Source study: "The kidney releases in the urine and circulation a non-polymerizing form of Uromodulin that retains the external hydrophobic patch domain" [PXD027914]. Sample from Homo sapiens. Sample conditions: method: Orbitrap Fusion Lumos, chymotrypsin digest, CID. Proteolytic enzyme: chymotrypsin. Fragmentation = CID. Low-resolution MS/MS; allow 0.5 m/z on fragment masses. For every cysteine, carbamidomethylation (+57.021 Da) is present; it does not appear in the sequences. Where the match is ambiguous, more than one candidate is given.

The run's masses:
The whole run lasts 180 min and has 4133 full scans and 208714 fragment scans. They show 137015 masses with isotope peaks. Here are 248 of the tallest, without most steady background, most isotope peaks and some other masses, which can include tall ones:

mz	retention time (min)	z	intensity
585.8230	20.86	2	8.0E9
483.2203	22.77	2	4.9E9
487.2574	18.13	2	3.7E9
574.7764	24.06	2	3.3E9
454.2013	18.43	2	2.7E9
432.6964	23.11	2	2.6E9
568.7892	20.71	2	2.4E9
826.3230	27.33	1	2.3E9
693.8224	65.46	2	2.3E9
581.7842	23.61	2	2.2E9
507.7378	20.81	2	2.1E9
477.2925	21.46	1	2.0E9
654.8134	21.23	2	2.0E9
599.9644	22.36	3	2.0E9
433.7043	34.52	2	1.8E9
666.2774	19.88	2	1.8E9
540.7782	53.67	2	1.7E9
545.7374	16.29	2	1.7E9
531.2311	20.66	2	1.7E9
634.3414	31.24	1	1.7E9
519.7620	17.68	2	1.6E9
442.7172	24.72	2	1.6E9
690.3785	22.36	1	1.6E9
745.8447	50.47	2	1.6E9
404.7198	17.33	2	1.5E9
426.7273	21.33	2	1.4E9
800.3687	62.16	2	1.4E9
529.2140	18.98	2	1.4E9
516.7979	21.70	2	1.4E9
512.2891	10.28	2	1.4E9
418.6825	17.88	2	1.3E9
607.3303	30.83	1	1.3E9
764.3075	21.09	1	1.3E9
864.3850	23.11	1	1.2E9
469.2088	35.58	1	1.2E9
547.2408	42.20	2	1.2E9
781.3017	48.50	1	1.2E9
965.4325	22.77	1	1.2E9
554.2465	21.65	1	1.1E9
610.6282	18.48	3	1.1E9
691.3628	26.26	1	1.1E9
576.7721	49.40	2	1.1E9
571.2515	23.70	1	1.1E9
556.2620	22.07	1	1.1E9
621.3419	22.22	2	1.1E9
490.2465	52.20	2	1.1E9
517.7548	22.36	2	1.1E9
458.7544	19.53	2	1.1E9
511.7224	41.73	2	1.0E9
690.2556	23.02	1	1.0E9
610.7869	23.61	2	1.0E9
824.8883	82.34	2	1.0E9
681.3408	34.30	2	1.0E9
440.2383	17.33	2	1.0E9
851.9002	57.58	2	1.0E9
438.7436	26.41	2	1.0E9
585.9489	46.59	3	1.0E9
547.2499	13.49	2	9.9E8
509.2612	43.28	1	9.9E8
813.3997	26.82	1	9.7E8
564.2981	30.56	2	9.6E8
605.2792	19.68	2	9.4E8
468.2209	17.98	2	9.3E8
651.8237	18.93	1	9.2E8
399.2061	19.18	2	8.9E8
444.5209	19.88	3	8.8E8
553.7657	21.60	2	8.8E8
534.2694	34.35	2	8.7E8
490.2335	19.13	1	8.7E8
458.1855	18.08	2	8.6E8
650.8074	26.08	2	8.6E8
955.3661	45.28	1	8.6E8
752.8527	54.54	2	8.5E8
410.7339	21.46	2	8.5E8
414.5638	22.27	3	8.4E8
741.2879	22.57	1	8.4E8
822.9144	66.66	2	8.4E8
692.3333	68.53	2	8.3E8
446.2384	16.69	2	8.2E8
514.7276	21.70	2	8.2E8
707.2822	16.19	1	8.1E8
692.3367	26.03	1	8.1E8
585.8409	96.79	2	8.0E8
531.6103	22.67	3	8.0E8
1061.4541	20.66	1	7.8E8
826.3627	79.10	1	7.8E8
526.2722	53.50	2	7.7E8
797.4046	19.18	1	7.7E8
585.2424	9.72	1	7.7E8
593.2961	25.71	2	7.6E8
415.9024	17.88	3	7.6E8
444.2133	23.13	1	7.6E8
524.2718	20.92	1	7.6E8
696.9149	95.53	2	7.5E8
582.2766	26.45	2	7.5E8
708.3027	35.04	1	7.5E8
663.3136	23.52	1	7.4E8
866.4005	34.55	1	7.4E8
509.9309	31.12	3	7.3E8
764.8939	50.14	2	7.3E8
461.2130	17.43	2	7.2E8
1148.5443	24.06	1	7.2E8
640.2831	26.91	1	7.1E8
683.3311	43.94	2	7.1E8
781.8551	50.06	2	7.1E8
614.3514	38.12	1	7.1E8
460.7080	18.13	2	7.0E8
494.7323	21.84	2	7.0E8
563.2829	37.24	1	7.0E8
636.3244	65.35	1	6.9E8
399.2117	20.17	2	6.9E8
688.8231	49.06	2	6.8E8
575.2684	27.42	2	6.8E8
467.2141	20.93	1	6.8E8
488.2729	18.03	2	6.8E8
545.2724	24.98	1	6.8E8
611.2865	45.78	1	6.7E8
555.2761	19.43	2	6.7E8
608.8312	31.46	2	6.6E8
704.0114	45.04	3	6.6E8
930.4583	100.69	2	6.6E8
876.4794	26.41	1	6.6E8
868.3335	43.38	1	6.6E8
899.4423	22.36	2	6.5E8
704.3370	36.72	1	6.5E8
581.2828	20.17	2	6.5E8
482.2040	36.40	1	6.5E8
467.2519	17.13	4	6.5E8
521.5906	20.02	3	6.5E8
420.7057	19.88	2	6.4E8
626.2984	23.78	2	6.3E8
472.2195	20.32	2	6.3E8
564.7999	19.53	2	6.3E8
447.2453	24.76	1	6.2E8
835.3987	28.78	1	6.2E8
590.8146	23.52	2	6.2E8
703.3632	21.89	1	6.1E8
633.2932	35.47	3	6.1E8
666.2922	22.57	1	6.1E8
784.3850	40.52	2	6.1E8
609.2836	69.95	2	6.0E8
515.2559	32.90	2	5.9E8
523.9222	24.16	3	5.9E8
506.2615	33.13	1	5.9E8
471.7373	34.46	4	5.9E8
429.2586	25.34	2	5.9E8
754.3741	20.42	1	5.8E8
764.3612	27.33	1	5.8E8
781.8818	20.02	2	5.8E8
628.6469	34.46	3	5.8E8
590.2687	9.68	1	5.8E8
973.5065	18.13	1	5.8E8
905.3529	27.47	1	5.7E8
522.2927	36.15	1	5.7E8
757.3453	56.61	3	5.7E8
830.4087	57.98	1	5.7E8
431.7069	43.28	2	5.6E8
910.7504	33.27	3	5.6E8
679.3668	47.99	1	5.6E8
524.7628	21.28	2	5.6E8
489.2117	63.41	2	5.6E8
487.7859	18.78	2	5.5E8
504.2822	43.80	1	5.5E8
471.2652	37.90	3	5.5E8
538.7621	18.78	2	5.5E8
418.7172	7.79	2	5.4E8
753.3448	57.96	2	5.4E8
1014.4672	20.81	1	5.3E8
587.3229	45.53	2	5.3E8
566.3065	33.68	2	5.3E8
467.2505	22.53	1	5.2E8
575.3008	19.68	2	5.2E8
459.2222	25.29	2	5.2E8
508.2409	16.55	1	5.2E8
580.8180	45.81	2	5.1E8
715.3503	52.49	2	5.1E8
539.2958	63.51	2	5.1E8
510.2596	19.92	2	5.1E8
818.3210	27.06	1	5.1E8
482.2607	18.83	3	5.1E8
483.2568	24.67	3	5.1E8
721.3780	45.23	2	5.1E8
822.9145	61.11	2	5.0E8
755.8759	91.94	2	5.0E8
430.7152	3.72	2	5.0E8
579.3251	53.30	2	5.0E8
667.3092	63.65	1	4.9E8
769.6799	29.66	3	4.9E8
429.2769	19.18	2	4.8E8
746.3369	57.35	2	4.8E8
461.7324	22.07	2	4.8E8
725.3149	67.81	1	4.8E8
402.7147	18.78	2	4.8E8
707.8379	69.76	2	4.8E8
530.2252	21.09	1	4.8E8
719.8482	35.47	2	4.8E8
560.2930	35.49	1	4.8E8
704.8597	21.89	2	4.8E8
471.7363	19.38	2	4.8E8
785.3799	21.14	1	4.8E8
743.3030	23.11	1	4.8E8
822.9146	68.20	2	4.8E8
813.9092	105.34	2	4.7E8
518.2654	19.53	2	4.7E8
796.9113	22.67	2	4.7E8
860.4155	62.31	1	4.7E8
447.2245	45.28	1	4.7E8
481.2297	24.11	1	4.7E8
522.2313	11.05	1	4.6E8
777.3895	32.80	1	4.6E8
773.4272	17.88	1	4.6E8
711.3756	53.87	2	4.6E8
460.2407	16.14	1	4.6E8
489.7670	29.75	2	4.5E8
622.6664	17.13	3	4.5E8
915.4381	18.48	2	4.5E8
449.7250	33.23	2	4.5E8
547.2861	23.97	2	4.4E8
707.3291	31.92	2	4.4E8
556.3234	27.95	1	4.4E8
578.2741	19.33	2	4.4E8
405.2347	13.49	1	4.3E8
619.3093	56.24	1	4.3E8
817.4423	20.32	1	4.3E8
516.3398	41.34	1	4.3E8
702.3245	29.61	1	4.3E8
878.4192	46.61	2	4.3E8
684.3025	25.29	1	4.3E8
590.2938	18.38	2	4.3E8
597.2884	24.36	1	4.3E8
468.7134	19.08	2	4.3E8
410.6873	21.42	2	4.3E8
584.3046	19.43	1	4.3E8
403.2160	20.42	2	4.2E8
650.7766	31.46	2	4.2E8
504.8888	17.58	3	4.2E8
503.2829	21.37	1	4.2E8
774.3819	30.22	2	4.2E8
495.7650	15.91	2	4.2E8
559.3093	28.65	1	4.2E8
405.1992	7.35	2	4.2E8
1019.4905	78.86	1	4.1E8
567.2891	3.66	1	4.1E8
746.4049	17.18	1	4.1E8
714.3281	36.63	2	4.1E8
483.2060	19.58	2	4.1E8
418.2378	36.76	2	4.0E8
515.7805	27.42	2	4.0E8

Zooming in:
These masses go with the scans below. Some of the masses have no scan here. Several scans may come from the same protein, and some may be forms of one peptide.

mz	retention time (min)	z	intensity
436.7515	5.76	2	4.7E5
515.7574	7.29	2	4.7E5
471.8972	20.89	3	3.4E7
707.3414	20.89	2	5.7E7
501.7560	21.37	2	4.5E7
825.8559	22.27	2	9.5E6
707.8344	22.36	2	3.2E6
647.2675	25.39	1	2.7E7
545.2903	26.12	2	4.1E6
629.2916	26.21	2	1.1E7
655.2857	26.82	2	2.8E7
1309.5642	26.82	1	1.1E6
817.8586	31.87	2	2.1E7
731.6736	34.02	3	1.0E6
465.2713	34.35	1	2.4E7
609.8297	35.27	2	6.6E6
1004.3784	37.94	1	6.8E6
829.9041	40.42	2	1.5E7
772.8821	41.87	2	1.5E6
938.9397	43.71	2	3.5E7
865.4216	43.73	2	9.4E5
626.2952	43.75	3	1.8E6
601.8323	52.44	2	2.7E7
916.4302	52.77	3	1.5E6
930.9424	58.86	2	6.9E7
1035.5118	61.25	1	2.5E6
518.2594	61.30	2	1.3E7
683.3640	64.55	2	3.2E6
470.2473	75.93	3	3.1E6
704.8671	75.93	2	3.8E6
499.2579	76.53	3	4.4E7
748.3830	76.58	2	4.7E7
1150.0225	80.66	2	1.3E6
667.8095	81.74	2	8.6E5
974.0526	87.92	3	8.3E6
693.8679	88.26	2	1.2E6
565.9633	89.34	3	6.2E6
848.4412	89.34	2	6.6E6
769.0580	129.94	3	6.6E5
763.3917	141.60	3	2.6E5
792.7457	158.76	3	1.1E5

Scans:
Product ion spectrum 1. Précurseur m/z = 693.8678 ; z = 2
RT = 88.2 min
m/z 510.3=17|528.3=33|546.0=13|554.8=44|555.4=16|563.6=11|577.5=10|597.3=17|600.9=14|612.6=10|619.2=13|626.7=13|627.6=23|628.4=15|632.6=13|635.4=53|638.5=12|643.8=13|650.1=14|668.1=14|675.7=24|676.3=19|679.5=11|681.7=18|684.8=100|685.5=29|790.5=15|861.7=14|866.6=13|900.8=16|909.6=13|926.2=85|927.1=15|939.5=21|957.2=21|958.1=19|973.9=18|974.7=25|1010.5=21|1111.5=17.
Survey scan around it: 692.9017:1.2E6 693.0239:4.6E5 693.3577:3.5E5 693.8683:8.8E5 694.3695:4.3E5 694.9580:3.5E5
Rank 1: IFPPAADQVATGTV
Assignment confidence: probable, 90%
Assigned peaks: prec-H2O++ (684.8) | b(10) (1010.5) | b(9) (939.5) | b(11) (1111.5) | b(6) (597.3) | y(8) (790.5)

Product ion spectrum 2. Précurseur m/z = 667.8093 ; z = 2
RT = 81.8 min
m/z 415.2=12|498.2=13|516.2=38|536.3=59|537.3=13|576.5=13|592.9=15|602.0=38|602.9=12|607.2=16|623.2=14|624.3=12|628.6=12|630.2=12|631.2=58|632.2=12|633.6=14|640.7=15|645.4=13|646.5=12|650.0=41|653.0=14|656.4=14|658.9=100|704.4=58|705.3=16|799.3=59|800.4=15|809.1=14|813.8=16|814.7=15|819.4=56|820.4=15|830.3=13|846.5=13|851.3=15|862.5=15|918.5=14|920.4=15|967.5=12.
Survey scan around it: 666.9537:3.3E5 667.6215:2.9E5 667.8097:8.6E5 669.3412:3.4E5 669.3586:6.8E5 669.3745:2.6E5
Rank 1: ADDLTDPAPATTF
Assignment confidence: secure, 99%
Assigned peaks: prec-H2O++ (658.9) | b(8) (799.3) | y(5) (536.3) | y(7) (704.4) | b(6) (631.2) | y(8) (819.4) | b(5) (516.2) | y(7) isotope (705.3) | y(6) (607.2) | y(8) isotope (820.4) | b(8) isotope (800.4) | y(9) (920.4) | b(5)-H2O (498.2) | y(5) isotope (537.3) | b(10) (967.5) | b(6) isotope (632.2) | b(4) (415.2)

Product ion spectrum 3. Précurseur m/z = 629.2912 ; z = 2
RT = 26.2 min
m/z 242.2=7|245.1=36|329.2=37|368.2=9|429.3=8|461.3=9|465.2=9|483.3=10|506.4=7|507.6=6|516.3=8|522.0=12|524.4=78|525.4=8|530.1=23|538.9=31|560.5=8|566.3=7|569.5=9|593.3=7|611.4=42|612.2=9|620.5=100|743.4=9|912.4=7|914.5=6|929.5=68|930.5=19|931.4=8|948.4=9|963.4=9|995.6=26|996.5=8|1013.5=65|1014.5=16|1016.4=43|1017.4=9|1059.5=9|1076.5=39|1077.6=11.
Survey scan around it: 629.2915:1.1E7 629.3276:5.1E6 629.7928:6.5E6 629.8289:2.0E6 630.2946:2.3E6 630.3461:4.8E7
Rank 1: IKSGNENGEFY
Assignment confidence: secure, 99%
Assigned peaks: prec-H2O++ (620.5) | y(8) or b(9) (929.5) | y(9) (1016.4) | b(6)-H2O (611.4) | b(10) (1076.5) | y(2) (329.2) | b(10)++ (538.9) | b(10) isotope (1077.6) | b(5)-NH3 (483.3) | b(6)-H2O isotope (612.2) | b(10)-NH3 (1059.5) | b(9)++ (465.2) | b(4)-H2O (368.2) | b(7) (743.4) | y(9) isotope (1017.4) | b(2) (242.2)

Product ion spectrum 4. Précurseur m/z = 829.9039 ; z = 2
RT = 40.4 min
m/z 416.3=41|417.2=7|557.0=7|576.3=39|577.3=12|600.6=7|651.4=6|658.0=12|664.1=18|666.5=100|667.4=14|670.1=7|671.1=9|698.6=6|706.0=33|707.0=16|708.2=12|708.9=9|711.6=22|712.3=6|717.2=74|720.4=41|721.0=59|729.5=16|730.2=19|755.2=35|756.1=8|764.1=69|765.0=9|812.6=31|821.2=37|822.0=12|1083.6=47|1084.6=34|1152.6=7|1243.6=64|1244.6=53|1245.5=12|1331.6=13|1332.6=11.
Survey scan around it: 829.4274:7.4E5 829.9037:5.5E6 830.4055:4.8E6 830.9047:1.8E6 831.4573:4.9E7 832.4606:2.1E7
Rank 1: ILTPENRCVCPVSN
Assignment confidence: secure, 99%
Assigned peaks: y(11)++ (666.5) | y(12)++ (717.2) | b(13)++ (764.1) | b(10) (1243.6) | b(10) isotope (1244.6) | b(9) (1083.6) | b(12)++ (720.4) | y(4) (416.3) | y(5) (576.3) | prec-H2O++ (821.2) | b(9) isotope (1084.6) | y(11) (1331.6) | y(5) isotope (577.3) | y(11) isotope (1332.6) | b(11)++ (671.1) | y(4) isotope (417.2) | b(6)-NH3 (651.4)

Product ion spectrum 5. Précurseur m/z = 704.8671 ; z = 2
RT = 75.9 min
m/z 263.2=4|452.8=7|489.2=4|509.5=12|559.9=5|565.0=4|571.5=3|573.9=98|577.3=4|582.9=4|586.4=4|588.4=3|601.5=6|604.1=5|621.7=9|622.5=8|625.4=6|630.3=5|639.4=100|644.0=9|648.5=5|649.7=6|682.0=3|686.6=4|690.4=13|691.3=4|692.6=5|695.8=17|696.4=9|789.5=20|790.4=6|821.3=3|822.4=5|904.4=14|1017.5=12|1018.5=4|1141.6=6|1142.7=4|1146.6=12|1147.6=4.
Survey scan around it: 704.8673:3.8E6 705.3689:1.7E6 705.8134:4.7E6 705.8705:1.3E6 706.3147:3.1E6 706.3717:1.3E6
Rank 1: GPREHIVDLEML
Assignment confidence: secure, 99%
Assigned peaks: b(11)++ (639.4) | b(10)++ (573.9) | b(7) (789.5) | prec-H2O++ (695.8) | b(8) (904.4) | b(6) (690.4) | b(10) (1146.6) | b(9)++ (509.5) | b(9) (1017.5) | b(7) isotope (790.4) | b(10) isotope (1147.6) | b(9) isotope (1018.5) | b(6) isotope (691.3) | b(5) (577.3) | y(2) (263.2)

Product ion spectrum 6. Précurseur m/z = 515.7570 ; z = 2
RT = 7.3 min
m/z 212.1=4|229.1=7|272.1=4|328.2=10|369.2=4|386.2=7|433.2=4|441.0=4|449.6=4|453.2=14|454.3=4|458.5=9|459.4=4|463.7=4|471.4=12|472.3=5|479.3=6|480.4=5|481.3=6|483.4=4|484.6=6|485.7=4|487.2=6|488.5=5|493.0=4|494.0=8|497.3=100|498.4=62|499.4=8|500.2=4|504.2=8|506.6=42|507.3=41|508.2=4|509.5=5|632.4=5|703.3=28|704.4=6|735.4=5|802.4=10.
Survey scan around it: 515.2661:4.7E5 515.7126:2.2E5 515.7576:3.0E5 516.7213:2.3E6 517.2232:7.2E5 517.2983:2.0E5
Rank 1: NNVAKAHGGY
Assignment confidence: secure, 99%
Assigned peaks: prec-H2O++ (506.6) | y(7) (703.3) | b(3) (328.2) | y(8) (802.4) | y(9)++ (458.5) | y(5) (504.2) | b(2) (229.1) | y(7) isotope (704.4) | b(7) (735.4) | y(6) (632.4) | y(4) (433.2) | b(2)-NH3 (212.1)

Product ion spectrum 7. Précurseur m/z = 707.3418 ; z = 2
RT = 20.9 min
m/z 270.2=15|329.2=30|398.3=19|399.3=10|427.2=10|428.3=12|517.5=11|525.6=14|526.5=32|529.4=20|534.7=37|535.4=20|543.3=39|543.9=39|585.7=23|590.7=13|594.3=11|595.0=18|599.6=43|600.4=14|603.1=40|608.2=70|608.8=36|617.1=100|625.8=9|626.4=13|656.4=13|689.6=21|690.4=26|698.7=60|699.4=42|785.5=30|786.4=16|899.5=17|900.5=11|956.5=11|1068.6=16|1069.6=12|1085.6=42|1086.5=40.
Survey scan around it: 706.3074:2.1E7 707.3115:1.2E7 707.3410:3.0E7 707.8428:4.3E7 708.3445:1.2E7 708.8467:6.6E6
Compared with scan 3, this peptide measures about 156.10 Da heavier. The peaks in common include scan 3's y(2). Shifted by that mass, divided by the ion's charge: that scan's b(2) to 398.3 (b(3) here), b(7) to 899.5 (b(8) here), b(9)++ to 543.3 (b(10)++ here), b(10)++ to 617.1 (b(11)++ here).
Rank 1: RIKSGNENGEFY
Assignment confidence: secure, 99%
Assigned peaks: b(11)++ (617.1) | prec-H2O++ (698.7) | b(10) (1085.6) | b(10)++ (543.3) | b(7) (785.5) | y(2) (329.2) | b(3) (398.3) | b(8) (899.5) | b(7) isotope (786.4) | b(10)-NH3 (1068.6) | b(2) (270.2) | b(6) (656.4) | b(10)-NH3 isotope (1069.6) | b(8) isotope (900.5) | b(9) (956.5)

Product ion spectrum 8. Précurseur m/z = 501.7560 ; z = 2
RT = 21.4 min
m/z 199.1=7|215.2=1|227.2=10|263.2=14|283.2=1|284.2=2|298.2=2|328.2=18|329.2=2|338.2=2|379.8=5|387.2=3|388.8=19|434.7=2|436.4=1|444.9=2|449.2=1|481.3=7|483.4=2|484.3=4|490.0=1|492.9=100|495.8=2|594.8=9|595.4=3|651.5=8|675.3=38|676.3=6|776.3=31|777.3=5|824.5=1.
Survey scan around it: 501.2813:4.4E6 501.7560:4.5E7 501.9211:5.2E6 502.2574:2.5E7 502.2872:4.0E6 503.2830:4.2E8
Relative to scan 4, the neutral mass is about 656.30 Da lighter. Shifted by that mass, divided by the ion's charge: that scan's y(11) to 675.3 (y(5) here), y(11)++ to 338.2 (y(5)++ here), y(12)++ to 388.8 (y(6)++ here).
Rank 1: ILTPENRC
Assignment confidence: secure, 99%
Assigned peaks: prec-H2O++ (492.9) | y(5) (675.3) | y(6) (776.3) | y(6)++ (388.8) | b(3) (328.2) | b(2) (227.2) | b(6)-NH3 (651.5) | a(2) (199.1) | y(5) isotope (676.3) | y(6) isotope (777.3) | y(6)-H2O++ (379.8) | y(5)++ (338.2) | b(7) (824.5) | y(3) (449.2)

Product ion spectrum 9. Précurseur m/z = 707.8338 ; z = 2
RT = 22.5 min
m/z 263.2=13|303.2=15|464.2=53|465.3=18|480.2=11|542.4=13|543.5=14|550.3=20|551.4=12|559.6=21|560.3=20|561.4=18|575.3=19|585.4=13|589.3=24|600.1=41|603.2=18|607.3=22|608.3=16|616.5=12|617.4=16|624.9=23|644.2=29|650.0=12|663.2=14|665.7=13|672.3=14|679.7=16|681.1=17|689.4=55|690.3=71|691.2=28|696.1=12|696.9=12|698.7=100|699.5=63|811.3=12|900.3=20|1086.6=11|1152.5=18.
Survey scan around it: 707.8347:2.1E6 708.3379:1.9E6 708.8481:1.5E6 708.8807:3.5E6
Rank 1: RIKSGNEN(deam)GEFY
Assignment confidence: uncertain, 60%
Assigned peaks: prec-H2O++ (698.7) | b(8) (900.3) | b(11)++ (617.4) | b(5) (542.4) | b(10) (1086.6)

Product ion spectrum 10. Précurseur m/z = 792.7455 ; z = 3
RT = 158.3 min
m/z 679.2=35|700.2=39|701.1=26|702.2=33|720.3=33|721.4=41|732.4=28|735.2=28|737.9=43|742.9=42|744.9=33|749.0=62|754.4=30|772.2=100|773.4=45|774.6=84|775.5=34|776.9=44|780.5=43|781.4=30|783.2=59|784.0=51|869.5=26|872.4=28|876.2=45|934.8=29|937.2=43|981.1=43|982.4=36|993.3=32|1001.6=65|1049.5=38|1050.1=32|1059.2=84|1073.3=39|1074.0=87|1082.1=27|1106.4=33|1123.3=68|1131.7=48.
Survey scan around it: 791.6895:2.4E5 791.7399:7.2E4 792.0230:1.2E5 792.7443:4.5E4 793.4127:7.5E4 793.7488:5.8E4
Rank 1: KSLQDIIAILGM(ox)DELSEEDKL
Assignment confidence: probable, 90%
Assigned peaks: b(19)++ (1059.2) | b(20)++ (1123.3) | b(18)++ (1001.6) | b(17)++ (937.2) | y(6) (720.3) | y(13)++ (754.4) | b(16)++ (872.4) | b(8) (869.5)

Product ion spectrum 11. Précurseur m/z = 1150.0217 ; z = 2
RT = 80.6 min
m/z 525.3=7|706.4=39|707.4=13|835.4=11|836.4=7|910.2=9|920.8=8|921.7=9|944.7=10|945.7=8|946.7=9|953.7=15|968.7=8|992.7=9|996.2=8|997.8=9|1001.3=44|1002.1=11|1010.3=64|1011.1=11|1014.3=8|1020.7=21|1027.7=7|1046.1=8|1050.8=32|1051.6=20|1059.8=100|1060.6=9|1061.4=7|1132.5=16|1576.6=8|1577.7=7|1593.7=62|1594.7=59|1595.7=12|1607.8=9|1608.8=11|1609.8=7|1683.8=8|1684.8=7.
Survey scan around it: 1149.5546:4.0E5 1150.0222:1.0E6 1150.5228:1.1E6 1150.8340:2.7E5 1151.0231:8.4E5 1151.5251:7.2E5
Rank 1: CVCPVSNAM(ox)CRELPQSIVY
Assignment confidence: probable, 90%
Assigned peaks: b(18)++ (1059.8) | b(17)++ (1010.3) | b(13) (1593.7) | b(13) isotope (1594.7) | y(6) (706.4) | y(17)++ (1020.7) | b(16)++ (953.7) | y(6) isotope (707.4) | b(15)++ (910.2) | y(14) (1683.8) | b(13)-NH3 (1576.6) | b(13)-NH3 isotope (1577.7) | y(14) isotope (1684.8)

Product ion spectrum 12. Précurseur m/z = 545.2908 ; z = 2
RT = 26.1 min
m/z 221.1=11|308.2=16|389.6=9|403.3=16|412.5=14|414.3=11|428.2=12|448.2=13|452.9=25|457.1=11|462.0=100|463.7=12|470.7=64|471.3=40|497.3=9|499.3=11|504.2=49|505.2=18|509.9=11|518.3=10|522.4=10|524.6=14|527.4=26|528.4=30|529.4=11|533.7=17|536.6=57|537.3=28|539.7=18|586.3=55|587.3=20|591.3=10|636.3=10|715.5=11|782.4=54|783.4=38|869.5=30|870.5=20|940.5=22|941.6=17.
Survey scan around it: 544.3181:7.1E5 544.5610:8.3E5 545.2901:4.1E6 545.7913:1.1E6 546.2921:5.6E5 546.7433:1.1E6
Rank 1: LRQTSPVSAM
Assignment confidence: secure, 99%
Assigned peaks: b(9)++ (470.7) | prec-H2O++ (536.6) | b(5) (586.3) | b(7) (782.4) | y(5) (504.2) | b(8) (869.5) | b(9) (940.5) | b(8) isotope (870.5) | b(5) isotope (587.3) | y(5) isotope (505.2) | b(9) isotope (941.6) | y(3) (308.2) | b(4) (499.3) | y(2) (221.1) | y(6) (591.3)

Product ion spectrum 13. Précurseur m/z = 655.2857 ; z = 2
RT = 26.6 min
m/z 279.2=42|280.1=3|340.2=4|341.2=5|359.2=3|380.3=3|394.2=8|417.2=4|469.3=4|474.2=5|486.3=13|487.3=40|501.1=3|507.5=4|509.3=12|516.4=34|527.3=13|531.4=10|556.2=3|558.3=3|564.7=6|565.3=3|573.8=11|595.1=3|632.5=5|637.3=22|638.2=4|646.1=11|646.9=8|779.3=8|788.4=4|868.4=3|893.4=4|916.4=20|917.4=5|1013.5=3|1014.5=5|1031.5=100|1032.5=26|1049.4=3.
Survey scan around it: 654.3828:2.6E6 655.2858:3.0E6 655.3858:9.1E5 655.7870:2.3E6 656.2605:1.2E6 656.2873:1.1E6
Rank 1: YPRNPCQDPY
Assignment confidence: secure, 99%
Assigned peaks: b(8) (1031.5) | y(2) (279.2) | b(8)++ or y(8)-H2O++ (516.4) | b(7) (916.4) | prec-H2O++ (646.1) | y(9)++ (573.8) | b(4) (531.4) | y(3) (394.2) | y(6) (779.3) | b(8)-NH3 (1014.5) | b(7) isotope (917.4) | b(3) (417.2) | b(6) (788.4) | y(7) (893.4) | b(8)-H2O (1013.5) | y(8) (1049.4)

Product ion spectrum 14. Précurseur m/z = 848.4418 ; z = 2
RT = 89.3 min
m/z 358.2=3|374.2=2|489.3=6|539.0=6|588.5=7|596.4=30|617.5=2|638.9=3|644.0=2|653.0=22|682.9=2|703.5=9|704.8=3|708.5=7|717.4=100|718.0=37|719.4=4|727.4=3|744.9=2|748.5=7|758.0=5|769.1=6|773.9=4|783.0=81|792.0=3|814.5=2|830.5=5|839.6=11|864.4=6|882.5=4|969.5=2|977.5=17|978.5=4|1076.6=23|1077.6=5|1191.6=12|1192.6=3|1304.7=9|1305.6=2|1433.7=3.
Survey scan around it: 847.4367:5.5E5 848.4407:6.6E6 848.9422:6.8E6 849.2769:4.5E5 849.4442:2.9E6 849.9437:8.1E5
Relative to scan 5, the neutral mass is about 287.15 Da heavier. Shifted by that mass: scan 5's b(5) to 864.4 (b(8) here), b(6) to 977.5 (b(9) here), b(7) to 1076.6 (b(10) here), b(8) to 1191.6 (b(11) here), b(9) to 1304.7 (b(12) here).
Rank 1: SLSGPREHIVDLEML
Assignment confidence: secure, 99%
Assigned peaks: b(13)++ (717.4) | b(14)++ (783.0) | b(11)++ (596.4) | b(10) (1076.6) | b(12)++ (653.0) | b(9) (977.5) | b(11) (1191.6) | prec-H2O++ (839.6) | b(12) (1304.7) | y(13)++ (748.5) | b(9)++ (489.3) | b(8) (864.4) | b(10) isotope (1077.6) | b(9) isotope (978.5) | y(6) (719.4) | b(11) isotope (1192.6) | b(13) (1433.7) | b(7) (727.4) | y(12)++ (704.8) | b(12) isotope (1305.6) | y(7)-H2O (814.5) | y(3)-H2O (374.2) | y(8) (969.5)

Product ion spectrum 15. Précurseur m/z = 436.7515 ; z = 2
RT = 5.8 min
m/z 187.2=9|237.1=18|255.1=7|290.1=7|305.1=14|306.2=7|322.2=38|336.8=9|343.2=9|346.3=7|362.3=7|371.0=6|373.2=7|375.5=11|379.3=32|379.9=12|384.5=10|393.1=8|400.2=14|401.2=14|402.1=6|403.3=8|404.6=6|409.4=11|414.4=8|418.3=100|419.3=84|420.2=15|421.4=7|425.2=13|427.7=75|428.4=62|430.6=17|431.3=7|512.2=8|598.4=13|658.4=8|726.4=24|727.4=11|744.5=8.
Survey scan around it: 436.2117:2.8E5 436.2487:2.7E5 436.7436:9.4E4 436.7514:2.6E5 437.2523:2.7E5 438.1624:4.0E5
Rank 1: DVARGVQK
Assignment confidence: secure, 99%
Assigned peaks: prec-H2O++ (427.7) | y(7)++ (379.3) | b(7) (726.4) | b(6) (598.4) | b(4)-NH3 (425.2) | b(7) isotope (727.4) | a(2) (187.2) | y(6) (658.4) | y(4) (431.3)

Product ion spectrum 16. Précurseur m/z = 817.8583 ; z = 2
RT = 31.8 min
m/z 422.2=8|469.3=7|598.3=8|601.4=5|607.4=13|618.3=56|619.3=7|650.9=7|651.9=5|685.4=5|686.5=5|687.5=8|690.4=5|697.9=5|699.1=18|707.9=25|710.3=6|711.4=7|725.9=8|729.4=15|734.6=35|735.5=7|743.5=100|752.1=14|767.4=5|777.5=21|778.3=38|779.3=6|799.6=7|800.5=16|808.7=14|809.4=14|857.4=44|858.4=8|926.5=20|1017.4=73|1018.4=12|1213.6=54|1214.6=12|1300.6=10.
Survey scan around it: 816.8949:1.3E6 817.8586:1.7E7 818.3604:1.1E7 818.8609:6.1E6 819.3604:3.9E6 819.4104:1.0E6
Rank 1: TPENRCVCPVSNAM
Assignment confidence: secure, 99%
Assigned peaks: b(13)++ (743.5) | b(8) (1017.4) | y(6) (618.3) | b(10) (1213.6) | b(7) (857.4) | y(7) (778.3) | b(12)++ (707.9) | prec-H2O++ (808.7) | b(10)++ (607.4) | b(10) isotope (1214.6) | b(8) isotope (1018.4) | b(11) (1300.6) | y(4) (422.2) | b(7) isotope (858.4) | b(5) (598.3) | y(6) isotope (619.3) | b(11)++ (650.9) | y(7) isotope (779.3) | y(6)-NH3 (601.4) | y(13)++ (767.4)

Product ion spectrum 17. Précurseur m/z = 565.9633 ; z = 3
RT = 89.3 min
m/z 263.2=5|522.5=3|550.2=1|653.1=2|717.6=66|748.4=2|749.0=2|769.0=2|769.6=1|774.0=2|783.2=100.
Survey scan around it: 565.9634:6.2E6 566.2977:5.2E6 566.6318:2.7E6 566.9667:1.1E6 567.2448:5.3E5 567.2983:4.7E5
The same neutral mass as scan 14, in a different charge state and at about the same time. Recurring here: that scan's b(13)++, b(14)++ and y(13)++.
Rank 1: SLSGPREHIVDLEML
Assignment confidence: probable, 90%
Assigned peaks: b(14)++ (783.2) | b(13)++ (717.6) | y(2) (263.2) | b(14)+++ (522.5) | y(13)++ (748.4)

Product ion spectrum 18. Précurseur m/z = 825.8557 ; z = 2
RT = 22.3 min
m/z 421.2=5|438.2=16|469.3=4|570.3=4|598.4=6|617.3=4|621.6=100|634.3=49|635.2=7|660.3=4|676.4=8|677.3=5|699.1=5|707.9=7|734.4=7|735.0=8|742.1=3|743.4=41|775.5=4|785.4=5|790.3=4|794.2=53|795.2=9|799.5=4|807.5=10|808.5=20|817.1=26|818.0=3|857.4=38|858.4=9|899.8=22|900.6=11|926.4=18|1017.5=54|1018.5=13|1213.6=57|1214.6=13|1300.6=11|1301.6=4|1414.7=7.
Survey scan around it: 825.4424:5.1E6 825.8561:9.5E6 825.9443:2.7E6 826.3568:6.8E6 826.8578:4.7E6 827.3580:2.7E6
Against scan 16, this peptide measures about 15.99 Da heavier. Shared peaks include that scan's b(5), b(7), b(8), b(10), b(11), b(12)++ and b(13)++. Shifted by that mass, divided by the ion's charge: scan 16's y(4) to 438.2, y(6) to 634.3, y(7) to 794.2, y(13)++ to 775.5.
Rank 1: TPENRCVCPVSNAM(ox)
Assignment confidence: secure, 99%
Assigned peaks: b(10) (1213.6) | b(8) (1017.5) | y(7) (794.2) | y(6) (634.3) | b(13)++ (743.4) | b(7) (857.4) | prec-H2O++ (817.1) | y(4) (438.2) | b(10) isotope (1214.6) | b(8) isotope (1018.5) | b(11) (1300.6) | y(7) isotope (795.2) | b(7) isotope (858.4) | b(12) (1414.7) | b(12)++ (707.9) | y(6) isotope (635.2) | b(5) (598.4) | y(4)-NH3 (421.2) | y(13)++ (775.5) | a(5) (570.3) | b(11) isotope (1301.6) | y(6)-NH3 (617.3)

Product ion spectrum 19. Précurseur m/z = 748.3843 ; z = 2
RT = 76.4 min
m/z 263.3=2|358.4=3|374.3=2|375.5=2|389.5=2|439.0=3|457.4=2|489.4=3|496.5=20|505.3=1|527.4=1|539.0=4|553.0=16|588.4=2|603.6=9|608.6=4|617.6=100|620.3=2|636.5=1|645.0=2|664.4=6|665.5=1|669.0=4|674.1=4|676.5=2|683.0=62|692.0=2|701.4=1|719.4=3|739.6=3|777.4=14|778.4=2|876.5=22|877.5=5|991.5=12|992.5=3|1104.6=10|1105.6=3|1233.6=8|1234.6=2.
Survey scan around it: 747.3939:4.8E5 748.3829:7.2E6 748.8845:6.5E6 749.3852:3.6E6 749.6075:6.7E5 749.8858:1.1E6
Against scan 5, this peptide measures about 87.03 Da heavier. The peaks in common include that scan's y(2). Shifted by that mass: scan 5's b(5) to 664.4 (b(6) here), b(6) to 777.4 (b(7) here), b(7) to 876.5 (b(8) here), b(8) to 991.5 (b(9) here), b(9) to 1104.6 (b(10) here).
Rank 1: SGPREHIVDLEML
Assignment confidence: secure, 99%
Assigned peaks: b(11)++ (617.6) | b(12)++ (683.0) | b(8) (876.5) | b(9)++ (496.5) | b(10)++ (553.0) | b(7) (777.4) | b(9) (991.5) | b(10) (1104.6) | b(11) (1233.6) | b(6) (664.4) | b(8) isotope (877.5) | y(6) (719.4) | b(10) isotope (1105.6) | b(9) isotope (992.5) | prec-H2O++ (739.6) | b(11) isotope (1234.6) | y(2) (263.3) | b(7) isotope (778.4) | y(3)-H2O (374.3) | y(5) (620.3) | y(6)-H2O (701.4) | b(6) isotope (665.5) | y(4) (505.3)

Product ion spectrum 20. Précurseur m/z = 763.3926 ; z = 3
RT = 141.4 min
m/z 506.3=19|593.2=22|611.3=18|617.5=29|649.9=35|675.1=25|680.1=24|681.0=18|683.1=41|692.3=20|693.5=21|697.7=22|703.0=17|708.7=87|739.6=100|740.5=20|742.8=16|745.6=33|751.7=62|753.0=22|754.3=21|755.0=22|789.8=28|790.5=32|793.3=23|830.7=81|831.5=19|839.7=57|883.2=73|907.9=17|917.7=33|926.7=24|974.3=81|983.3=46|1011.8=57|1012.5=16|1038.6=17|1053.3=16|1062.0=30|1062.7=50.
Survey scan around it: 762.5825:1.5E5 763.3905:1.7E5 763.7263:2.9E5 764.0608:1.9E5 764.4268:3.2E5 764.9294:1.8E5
Rank 1: SGPREHIVDLEMLTVSSIGTF
Assignment confidence: secure, 99%
Assigned peaks: b(13)++ (739.6) | b(20)+++ (708.7) | b(16)++ (883.2) | b(19)++ (1011.8) | b(15)++ (839.7) | b(18)++ (983.3) | b(12)++ (683.1) | b(20)++ (1062.0) | b(11)++ (617.5) | b(14)++ (789.8) | b(17)++ (926.7) | y(8)-H2O (793.3) | y(6)-H2O (593.2) | y(7)-H2O (692.3) | y(5)-H2O (506.3) | y(6) (611.3)

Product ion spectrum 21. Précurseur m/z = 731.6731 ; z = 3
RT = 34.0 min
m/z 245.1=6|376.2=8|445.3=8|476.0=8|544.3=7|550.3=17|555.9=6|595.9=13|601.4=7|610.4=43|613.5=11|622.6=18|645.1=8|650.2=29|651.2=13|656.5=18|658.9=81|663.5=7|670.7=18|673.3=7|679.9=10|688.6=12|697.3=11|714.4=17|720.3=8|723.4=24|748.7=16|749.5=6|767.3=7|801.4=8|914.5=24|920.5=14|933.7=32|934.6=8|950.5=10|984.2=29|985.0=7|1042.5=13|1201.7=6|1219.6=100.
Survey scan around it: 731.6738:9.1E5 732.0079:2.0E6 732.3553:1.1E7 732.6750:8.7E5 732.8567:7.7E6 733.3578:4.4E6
Compared with scan 4, the neutral mass is about 534.20 Da heavier. Recurring here: scan 4's b(11)++ and b(12)++. Moved by the same mass, divided by the ion's charge: scan 4's y(4) to 950.5 (y(8) here), y(11)++ to 933.7 (y(15)++ here), y(12)++ to 984.2 (y(16)++ here).
Rank 1: ILTPENRCVCPVSNAM(ox)CR
Assignment confidence: uncertain, 60%
Assigned peaks: y(15)++ (933.7) | y(5)-NH3 or b(6)-H2O (650.2) | y(16)++ (984.2) | b(11)++ (670.7) | y(16)+++ (656.5) | b(10)++ or y(15)+++ (622.6) | b(10)-H2O++ (613.5) | y(8) (950.5) | y(8)++ (476.0) | b(12)++ (720.3) | y(9)++ (555.9)

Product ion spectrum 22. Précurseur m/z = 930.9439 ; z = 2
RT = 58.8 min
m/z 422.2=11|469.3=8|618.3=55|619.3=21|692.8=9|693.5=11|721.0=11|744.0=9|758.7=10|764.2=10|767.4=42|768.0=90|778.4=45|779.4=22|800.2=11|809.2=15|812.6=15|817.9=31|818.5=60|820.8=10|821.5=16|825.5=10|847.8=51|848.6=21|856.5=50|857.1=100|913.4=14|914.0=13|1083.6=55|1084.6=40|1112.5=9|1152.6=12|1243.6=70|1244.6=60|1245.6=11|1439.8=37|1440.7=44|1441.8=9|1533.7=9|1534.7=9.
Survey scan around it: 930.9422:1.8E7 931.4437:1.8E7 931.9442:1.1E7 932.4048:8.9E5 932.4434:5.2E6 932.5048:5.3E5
Against scan 4, the neutral mass is about 202.08 Da heavier. Shared peaks include that scan's b(9), b(10) and b(13)++. Moved by the same mass, divided by the ion's charge: scan 4's y(4) to 618.3 (y(6) here), y(5) to 778.4 (y(7) here), y(11) to 1533.7 (y(13) here), y(11)++ to 767.4 (y(13)++ here), y(12)++ to 817.9 (y(14)++ here).
Rank 1: ILTPENRCVCPVSNAM
Assignment confidence: secure, 99%
Assigned peaks: b(10) (1243.6) | b(10) isotope (1244.6) | b(9) (1083.6) | y(6) (618.3) | b(15)++ (856.5) | y(7) (778.4) | y(13)++ (767.4) | b(9) isotope (1084.6) | b(12) (1439.8) | y(14)++ (817.9) | y(7) isotope (779.4) | y(6) isotope (619.3) | y(4) (422.2) | b(13)++ (764.2) | y(13) isotope (1534.7) | y(13) (1533.7)

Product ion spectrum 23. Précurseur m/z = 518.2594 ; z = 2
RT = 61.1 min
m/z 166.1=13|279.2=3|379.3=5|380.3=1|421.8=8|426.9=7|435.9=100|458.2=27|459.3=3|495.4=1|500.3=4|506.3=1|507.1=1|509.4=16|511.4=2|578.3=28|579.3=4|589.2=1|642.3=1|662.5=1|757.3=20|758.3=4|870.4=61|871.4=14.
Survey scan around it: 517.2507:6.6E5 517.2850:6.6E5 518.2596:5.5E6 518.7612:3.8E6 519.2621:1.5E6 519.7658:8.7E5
Rank 1: DRSVPSDIF
Assignment confidence: secure, 99%
Assigned peaks: b(8)++ (435.9) | b(8) (870.4) | y(5) (578.3) | b(4) (458.2) | b(7) (757.3) | prec-H2O++ (509.4) | b(8) isotope (871.4) | y(1) (166.1) | b(8)-H2O++ (426.9) | b(7)++ (379.3) | y(5) isotope (579.3) | b(7) isotope (758.3) | b(4) isotope (459.3) | y(2) (279.2) | b(6) (642.3)

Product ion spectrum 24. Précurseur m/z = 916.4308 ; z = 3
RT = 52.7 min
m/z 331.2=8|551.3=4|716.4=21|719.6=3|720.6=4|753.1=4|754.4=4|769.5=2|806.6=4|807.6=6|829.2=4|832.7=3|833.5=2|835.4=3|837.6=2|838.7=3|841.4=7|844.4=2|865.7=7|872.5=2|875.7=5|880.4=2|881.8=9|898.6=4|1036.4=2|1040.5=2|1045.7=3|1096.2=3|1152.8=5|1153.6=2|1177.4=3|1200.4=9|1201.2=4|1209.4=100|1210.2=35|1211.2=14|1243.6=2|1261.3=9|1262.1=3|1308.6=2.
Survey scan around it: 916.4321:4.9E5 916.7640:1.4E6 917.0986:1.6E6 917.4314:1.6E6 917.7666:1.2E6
Relative to scan 22, this peptide measures about 886.40 Da heavier. Recurring here: scan 22's b(10). Shifted by that mass, divided by the ion's charge: scan 22's y(4) to 1308.6 (y(11) here), y(14)++ to 1261.3 (y(21)++ here).
Rank 1: ILTPENRCVCPVSNAM(ox)CRELPQS
Assignment confidence: probable, 90%
Assigned peaks: b(20)++ (1209.4) | b(20)-H2O++ (1200.4) | b(22)+++ (881.8) | y(21)++ (1261.3) | y(3) (331.2) | b(12)++ (720.6) | y(13)++ (753.1) | y(11) (1308.6) | y(7)-NH3 (872.5) | y(17)++ (1040.5) | b(10) (1243.6) | y(8) (1036.4)

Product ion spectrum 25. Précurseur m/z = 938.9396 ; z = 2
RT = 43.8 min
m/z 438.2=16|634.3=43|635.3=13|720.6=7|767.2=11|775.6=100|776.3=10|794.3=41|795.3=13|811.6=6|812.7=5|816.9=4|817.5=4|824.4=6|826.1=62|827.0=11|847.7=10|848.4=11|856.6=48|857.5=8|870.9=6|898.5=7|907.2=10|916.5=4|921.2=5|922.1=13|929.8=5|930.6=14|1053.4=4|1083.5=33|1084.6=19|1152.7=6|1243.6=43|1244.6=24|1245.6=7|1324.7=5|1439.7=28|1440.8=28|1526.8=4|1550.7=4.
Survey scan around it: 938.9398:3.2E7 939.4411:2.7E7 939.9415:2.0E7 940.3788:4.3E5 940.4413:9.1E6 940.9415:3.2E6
Compared with scan 22, this peptide measures about 15.99 Da heavier. Recurring here: that scan's b(9), b(10), b(12) and b(15)++. Moved by the same mass, divided by the ion's charge: scan 22's y(4) to 438.2, y(6) to 634.3, y(7) to 794.3, y(13)++ to 775.6, y(14)++ to 826.1.
Rank 1: ILTPENRCVCPVSNAM(ox)
Assignment confidence: secure, 99%
Assigned peaks: y(13)++ (775.6) | y(14)++ (826.1) | b(15)++ (856.6) | y(6) (634.3) | b(10) (1243.6) | y(7) (794.3) | b(9) (1083.5) | b(12) (1439.7) | b(12) isotope (1440.8) | b(10) isotope (1244.6) | b(9) isotope (1084.6) | y(4) (438.2) | y(6) isotope (635.3) | y(7) isotope (795.3) | b(12)++ (720.6) | b(7) (824.4) | prec-H2O++ (929.8) | b(13) (1526.8) | y(14)-H2O++ (816.9) | y(9) (1053.4)

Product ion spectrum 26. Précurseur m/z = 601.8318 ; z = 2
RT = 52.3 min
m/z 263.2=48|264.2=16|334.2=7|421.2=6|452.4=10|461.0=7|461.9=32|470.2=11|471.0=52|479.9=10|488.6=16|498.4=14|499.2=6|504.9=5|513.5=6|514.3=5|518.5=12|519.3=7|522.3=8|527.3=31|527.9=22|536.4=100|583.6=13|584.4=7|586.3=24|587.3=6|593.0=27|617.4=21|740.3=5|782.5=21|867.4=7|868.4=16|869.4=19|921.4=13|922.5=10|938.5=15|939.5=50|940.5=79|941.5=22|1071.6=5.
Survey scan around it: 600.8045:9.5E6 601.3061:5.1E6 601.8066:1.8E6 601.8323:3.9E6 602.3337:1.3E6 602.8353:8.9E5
Against scan 12, the neutral mass is about 113.08 Da heavier. Shared peaks include scan 12's b(5), b(7), b(8), b(9) and b(9)++. Moved by the same mass: scan 12's y(2) to 334.2 (y(3) here), y(3) to 421.2 (y(4) here), y(5) to 617.4 (y(6) here).
Rank 1: LRQTSPVSAML
Assignment confidence: secure, 99%
Assigned peaks: b(10)++ or y(10)-H2O++ (536.4) | b(9) (940.5) | b(9)++ (471.0) | y(2) (263.2) | prec-H2O++ (593.0) | b(5) (586.3) | b(9) isotope (941.5) | b(7) (782.5) | y(6) (617.4) | b(8) (869.4) | y(3) (334.2) | y(4) (421.2) | b(5) isotope (587.3)

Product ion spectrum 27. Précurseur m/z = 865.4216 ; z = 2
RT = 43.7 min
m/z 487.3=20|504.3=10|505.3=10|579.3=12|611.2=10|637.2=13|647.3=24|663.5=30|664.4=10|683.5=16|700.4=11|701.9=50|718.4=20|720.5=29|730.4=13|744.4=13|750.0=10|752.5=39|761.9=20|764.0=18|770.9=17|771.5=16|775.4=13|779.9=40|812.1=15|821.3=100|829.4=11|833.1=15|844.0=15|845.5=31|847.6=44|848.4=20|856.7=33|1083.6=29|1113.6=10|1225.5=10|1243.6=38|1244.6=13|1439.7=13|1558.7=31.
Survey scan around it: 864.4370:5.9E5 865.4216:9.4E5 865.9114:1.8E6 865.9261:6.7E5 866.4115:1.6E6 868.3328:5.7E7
Relative to scan 4, the neutral mass is about 71.04 Da heavier. Recurring here: that scan's b(9), b(10), b(12)++ and b(13)++. Shifted by that mass, divided by the ion's charge: that scan's y(4) to 487.3 (y(5) here), y(5) to 647.3 (y(6) here), y(11)++ to 701.9 (y(12)++ here), y(12)++ to 752.5 (y(13)++ here).
Rank 1: ILTPENRCVCPVSNA
Assignment confidence: secure, 99%
Assigned peaks: b(14)++ (821.3) | y(12)++ (701.9) | y(13)++ (752.5) | b(10) (1243.6) | prec-H2O++ (856.7) | b(9) (1083.6) | b(12)++ (720.5) | y(6) (647.3) | y(5) (487.3) | b(13)++ (764.0) | b(10) isotope (1244.6) | b(12) (1439.7) | b(10)-H2O (1225.5)

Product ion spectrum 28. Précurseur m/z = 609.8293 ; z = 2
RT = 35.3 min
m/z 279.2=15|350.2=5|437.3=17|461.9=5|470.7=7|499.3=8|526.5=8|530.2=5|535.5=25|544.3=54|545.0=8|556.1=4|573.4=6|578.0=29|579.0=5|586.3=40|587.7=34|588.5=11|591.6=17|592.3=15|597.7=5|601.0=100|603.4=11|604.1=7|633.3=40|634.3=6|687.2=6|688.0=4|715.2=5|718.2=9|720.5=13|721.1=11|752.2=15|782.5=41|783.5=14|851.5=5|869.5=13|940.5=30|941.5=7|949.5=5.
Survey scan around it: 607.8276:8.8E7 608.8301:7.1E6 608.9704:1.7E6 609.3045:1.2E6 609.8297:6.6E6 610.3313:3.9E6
Against scan 26, this peptide measures about 15.99 Da heavier. Recurring here: scan 26's b(5), b(7), b(8) and b(9). Shifted by that mass: scan 26's y(2) to 279.2, y(3) to 350.2, y(4) to 437.3, y(6) to 633.3.
Rank 1: LRQTSPVSAM(ox)L
Assignment confidence: secure, 99%
Assigned peaks: prec-H2O++ (601.0) | b(10)++ or y(10)-H2O++ (544.3) | b(7) (782.5) | y(6) (633.3) | b(5) (586.3) | b(9) (940.5) | y(4) (437.3) | y(2) (279.2) | b(7) isotope (783.5) | y(7) (720.5) | b(8) (869.5) | b(4) (499.3) | b(9) isotope (941.5) | y(6) isotope (634.3) | y(9) (949.5) | y(3) (350.2) | b(8)-H2O (851.5)

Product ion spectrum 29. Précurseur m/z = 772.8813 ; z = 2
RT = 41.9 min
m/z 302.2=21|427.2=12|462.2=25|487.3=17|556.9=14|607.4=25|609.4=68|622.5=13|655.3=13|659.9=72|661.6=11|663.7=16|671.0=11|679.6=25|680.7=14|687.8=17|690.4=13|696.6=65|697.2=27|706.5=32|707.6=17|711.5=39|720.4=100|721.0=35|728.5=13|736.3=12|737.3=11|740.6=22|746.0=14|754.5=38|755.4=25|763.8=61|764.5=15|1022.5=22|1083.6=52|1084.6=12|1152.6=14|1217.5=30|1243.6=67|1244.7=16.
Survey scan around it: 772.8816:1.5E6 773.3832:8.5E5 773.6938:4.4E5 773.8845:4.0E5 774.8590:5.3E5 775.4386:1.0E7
Relative to scan 4, this peptide measures about 114.05 Da lighter. Recurring here: scan 4's b(9), b(10), b(11)++ and b(12)++. Shifted by that mass, divided by the ion's charge: that scan's y(4) to 302.2 (y(3) here), y(5) to 462.2 (y(4) here), y(11) to 1217.5 (y(10) here), y(11)++ to 609.4 (y(10)++ here), y(12)++ to 659.9 (y(11)++ here).
Rank 1: ILTPENRCVCPVS
Assignment confidence: secure, 99%
Assigned peaks: b(12)++ (720.4) | y(11)++ (659.9) | y(10)++ (609.4) | b(10) (1243.6) | prec-H2O++ (763.8) | b(9) (1083.6) | y(10) (1217.5) | y(4) (462.2) | y(3) (302.2) | y(8)-H2O++ (487.3) | b(10) isotope (1244.7) | b(10)++ (622.5) | b(9) isotope (1084.6) | b(11)++ (671.0)

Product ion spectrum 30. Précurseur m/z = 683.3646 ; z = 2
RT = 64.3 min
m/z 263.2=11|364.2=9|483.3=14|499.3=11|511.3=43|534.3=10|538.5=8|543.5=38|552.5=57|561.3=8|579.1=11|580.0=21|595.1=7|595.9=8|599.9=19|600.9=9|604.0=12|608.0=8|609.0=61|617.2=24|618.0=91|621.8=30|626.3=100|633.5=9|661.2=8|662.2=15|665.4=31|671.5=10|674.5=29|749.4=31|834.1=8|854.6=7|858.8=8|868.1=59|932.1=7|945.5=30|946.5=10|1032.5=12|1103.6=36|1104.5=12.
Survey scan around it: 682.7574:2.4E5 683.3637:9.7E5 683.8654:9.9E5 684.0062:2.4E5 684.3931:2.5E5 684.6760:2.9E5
Compared with scan 26, the neutral mass is about 163.07 Da heavier. Shared peaks include scan 26's y(2) and y(6). Shifted by that mass, divided by the ion's charge: that scan's b(5) to 749.4 (b(6) here), b(7) to 945.5 (b(8) here), b(8) to 1032.5 (b(9) here), b(9) to 1103.6 (b(10) here), b(9)++ to 552.5 (b(10)++ here).
Rank 1: YLRQTSPVSAML
Assignment confidence: secure, 99%
Assigned peaks: b(11)++ (618.0) | b(10)++ (552.5) | b(10) (1103.6) | b(6) (749.4) | b(8) (945.5) | prec-H2O++ (674.5) | y(6) (617.2) | b(5) (662.2) | b(9) (1032.5) | b(10) isotope (1104.5) | y(2) (263.2) | b(8) isotope (946.5) | b(4) (561.3)

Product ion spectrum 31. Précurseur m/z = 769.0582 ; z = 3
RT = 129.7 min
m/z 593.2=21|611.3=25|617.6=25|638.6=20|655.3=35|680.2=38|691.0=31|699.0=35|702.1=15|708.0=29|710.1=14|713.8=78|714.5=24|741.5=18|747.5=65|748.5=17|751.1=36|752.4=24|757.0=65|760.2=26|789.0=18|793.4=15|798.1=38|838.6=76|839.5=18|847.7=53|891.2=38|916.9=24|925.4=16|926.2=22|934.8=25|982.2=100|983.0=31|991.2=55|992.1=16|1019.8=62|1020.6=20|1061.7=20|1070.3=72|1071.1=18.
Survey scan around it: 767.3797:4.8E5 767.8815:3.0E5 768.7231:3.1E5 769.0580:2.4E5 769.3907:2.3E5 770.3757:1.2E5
Rank 1: SGPREHIVDLEM(ox)LTVSSIGTF selected as M+1
Assignment confidence: probable, 95%
Assigned peaks: b(20)+++ (713.8) | b(20)++ (1070.3) | b(13)++ (747.5) | b(19)++ (1019.8) | b(18)++ (991.2) | b(15)++ (847.7) | b(14)++ (798.1) | b(19)+++ (680.2) | b(16)++ (891.2) | b(12)++ (691.0) | y(6) (611.3) | b(17)++ (934.8) | b(11)++ (617.6) | y(6)-H2O (593.2) | b(14)-H2O++ (789.0) | b(17)-H2O++ (925.4) | y(8)-H2O (793.4)

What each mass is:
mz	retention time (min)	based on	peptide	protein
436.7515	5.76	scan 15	DVARGVQK	ATP5F1B
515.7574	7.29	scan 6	NNVAKAHGGY	ATP5F1B
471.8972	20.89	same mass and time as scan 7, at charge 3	RIKSGNENGEFY	EFEMP1
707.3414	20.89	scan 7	RIKSGNENGEFY	EFEMP1
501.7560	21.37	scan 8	ILTPENRC	EFEMP1
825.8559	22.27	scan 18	TPENRCVCPVSNAM(ox)	EFEMP1
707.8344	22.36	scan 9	RIKSGNEN(deam)GEFY (uncertain)	EFEMP1, if the peptide is right
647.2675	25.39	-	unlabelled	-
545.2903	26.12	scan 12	LRQTSPVSAM	EFEMP1
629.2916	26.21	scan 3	IKSGNENGEFY	EFEMP1
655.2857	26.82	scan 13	YPRNPCQDPY	EFEMP1
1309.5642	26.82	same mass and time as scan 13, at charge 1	YPRNPCQDPY	EFEMP1
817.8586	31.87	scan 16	TPENRCVCPVSNAM	EFEMP1
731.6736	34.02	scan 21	ILTPENRCVCPVSNAM(ox)CR (uncertain)	EFEMP1, if the peptide is right
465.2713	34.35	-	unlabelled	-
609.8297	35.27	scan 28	LRQTSPVSAM(ox)L	EFEMP1
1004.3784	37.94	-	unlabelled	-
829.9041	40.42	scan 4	ILTPENRCVCPVSN	EFEMP1
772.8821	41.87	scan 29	ILTPENRCVCPVS	EFEMP1
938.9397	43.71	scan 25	ILTPENRCVCPVSNAM(ox)	EFEMP1
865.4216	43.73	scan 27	ILTPENRCVCPVSNA	EFEMP1
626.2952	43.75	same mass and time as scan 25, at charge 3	ILTPENRCVCPVSNAM(ox)	EFEMP1
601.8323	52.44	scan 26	LRQTSPVSAML	EFEMP1
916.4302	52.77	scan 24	ILTPENRCVCPVSNAM(ox)CRELPQS	EFEMP1
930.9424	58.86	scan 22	ILTPENRCVCPVSNAM	EFEMP1
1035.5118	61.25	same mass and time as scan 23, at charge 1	DRSVPSDIF	EFEMP1
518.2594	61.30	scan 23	DRSVPSDIF	EFEMP1
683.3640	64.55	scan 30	YLRQTSPVSAML	EFEMP1
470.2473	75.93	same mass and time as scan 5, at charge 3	GPREHIVDLEML	EFEMP1
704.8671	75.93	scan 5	GPREHIVDLEML	EFEMP1
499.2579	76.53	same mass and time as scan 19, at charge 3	SGPREHIVDLEML	EFEMP1
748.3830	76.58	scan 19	SGPREHIVDLEML	EFEMP1
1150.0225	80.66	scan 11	CVCPVSNAM(ox)CRELPQSIVY	EFEMP1
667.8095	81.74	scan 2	ADDLTDPAPATTF	ATP5F1B
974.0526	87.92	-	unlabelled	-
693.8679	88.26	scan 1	IFPPAADQVATGTV	-
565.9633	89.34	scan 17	SLSGPREHIVDLEML	EFEMP1
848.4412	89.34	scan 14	SLSGPREHIVDLEML	EFEMP1
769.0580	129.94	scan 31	SGPREHIVDLEM(ox)LTVSSIGTF selected as M+1	EFEMP1
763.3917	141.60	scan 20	SGPREHIVDLEMLTVSSIGTF	EFEMP1
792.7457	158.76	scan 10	KSLQDIIAILGM(ox)DELSEEDKL	ATP5F1B

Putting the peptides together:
- Scans 2, 6, 10 and 15: 4 peptides of ATP synthase F(1) complex subunit beta, mitochondrial (ATP5F1B, P06576). These scans cover residues 221-230, 364-376, 419-426 and 432-452 of its 529 residues.
- Scans 3, 4, 5, 7, 8, 11, 12, 13, 14, 16, 17, 18, 19, 20, 22, 23, 24, 25, 26, 27, 28, 29, 30 and 31: 19 peptides of EGF-containing fibulin-like extracellular matrix protein 1 (EFEMP1, Q12805). These scans cover residues 360-395, 403-411, 427-449 and 454-476 of its 493 residues. Scans 9 and 21 may belong here too.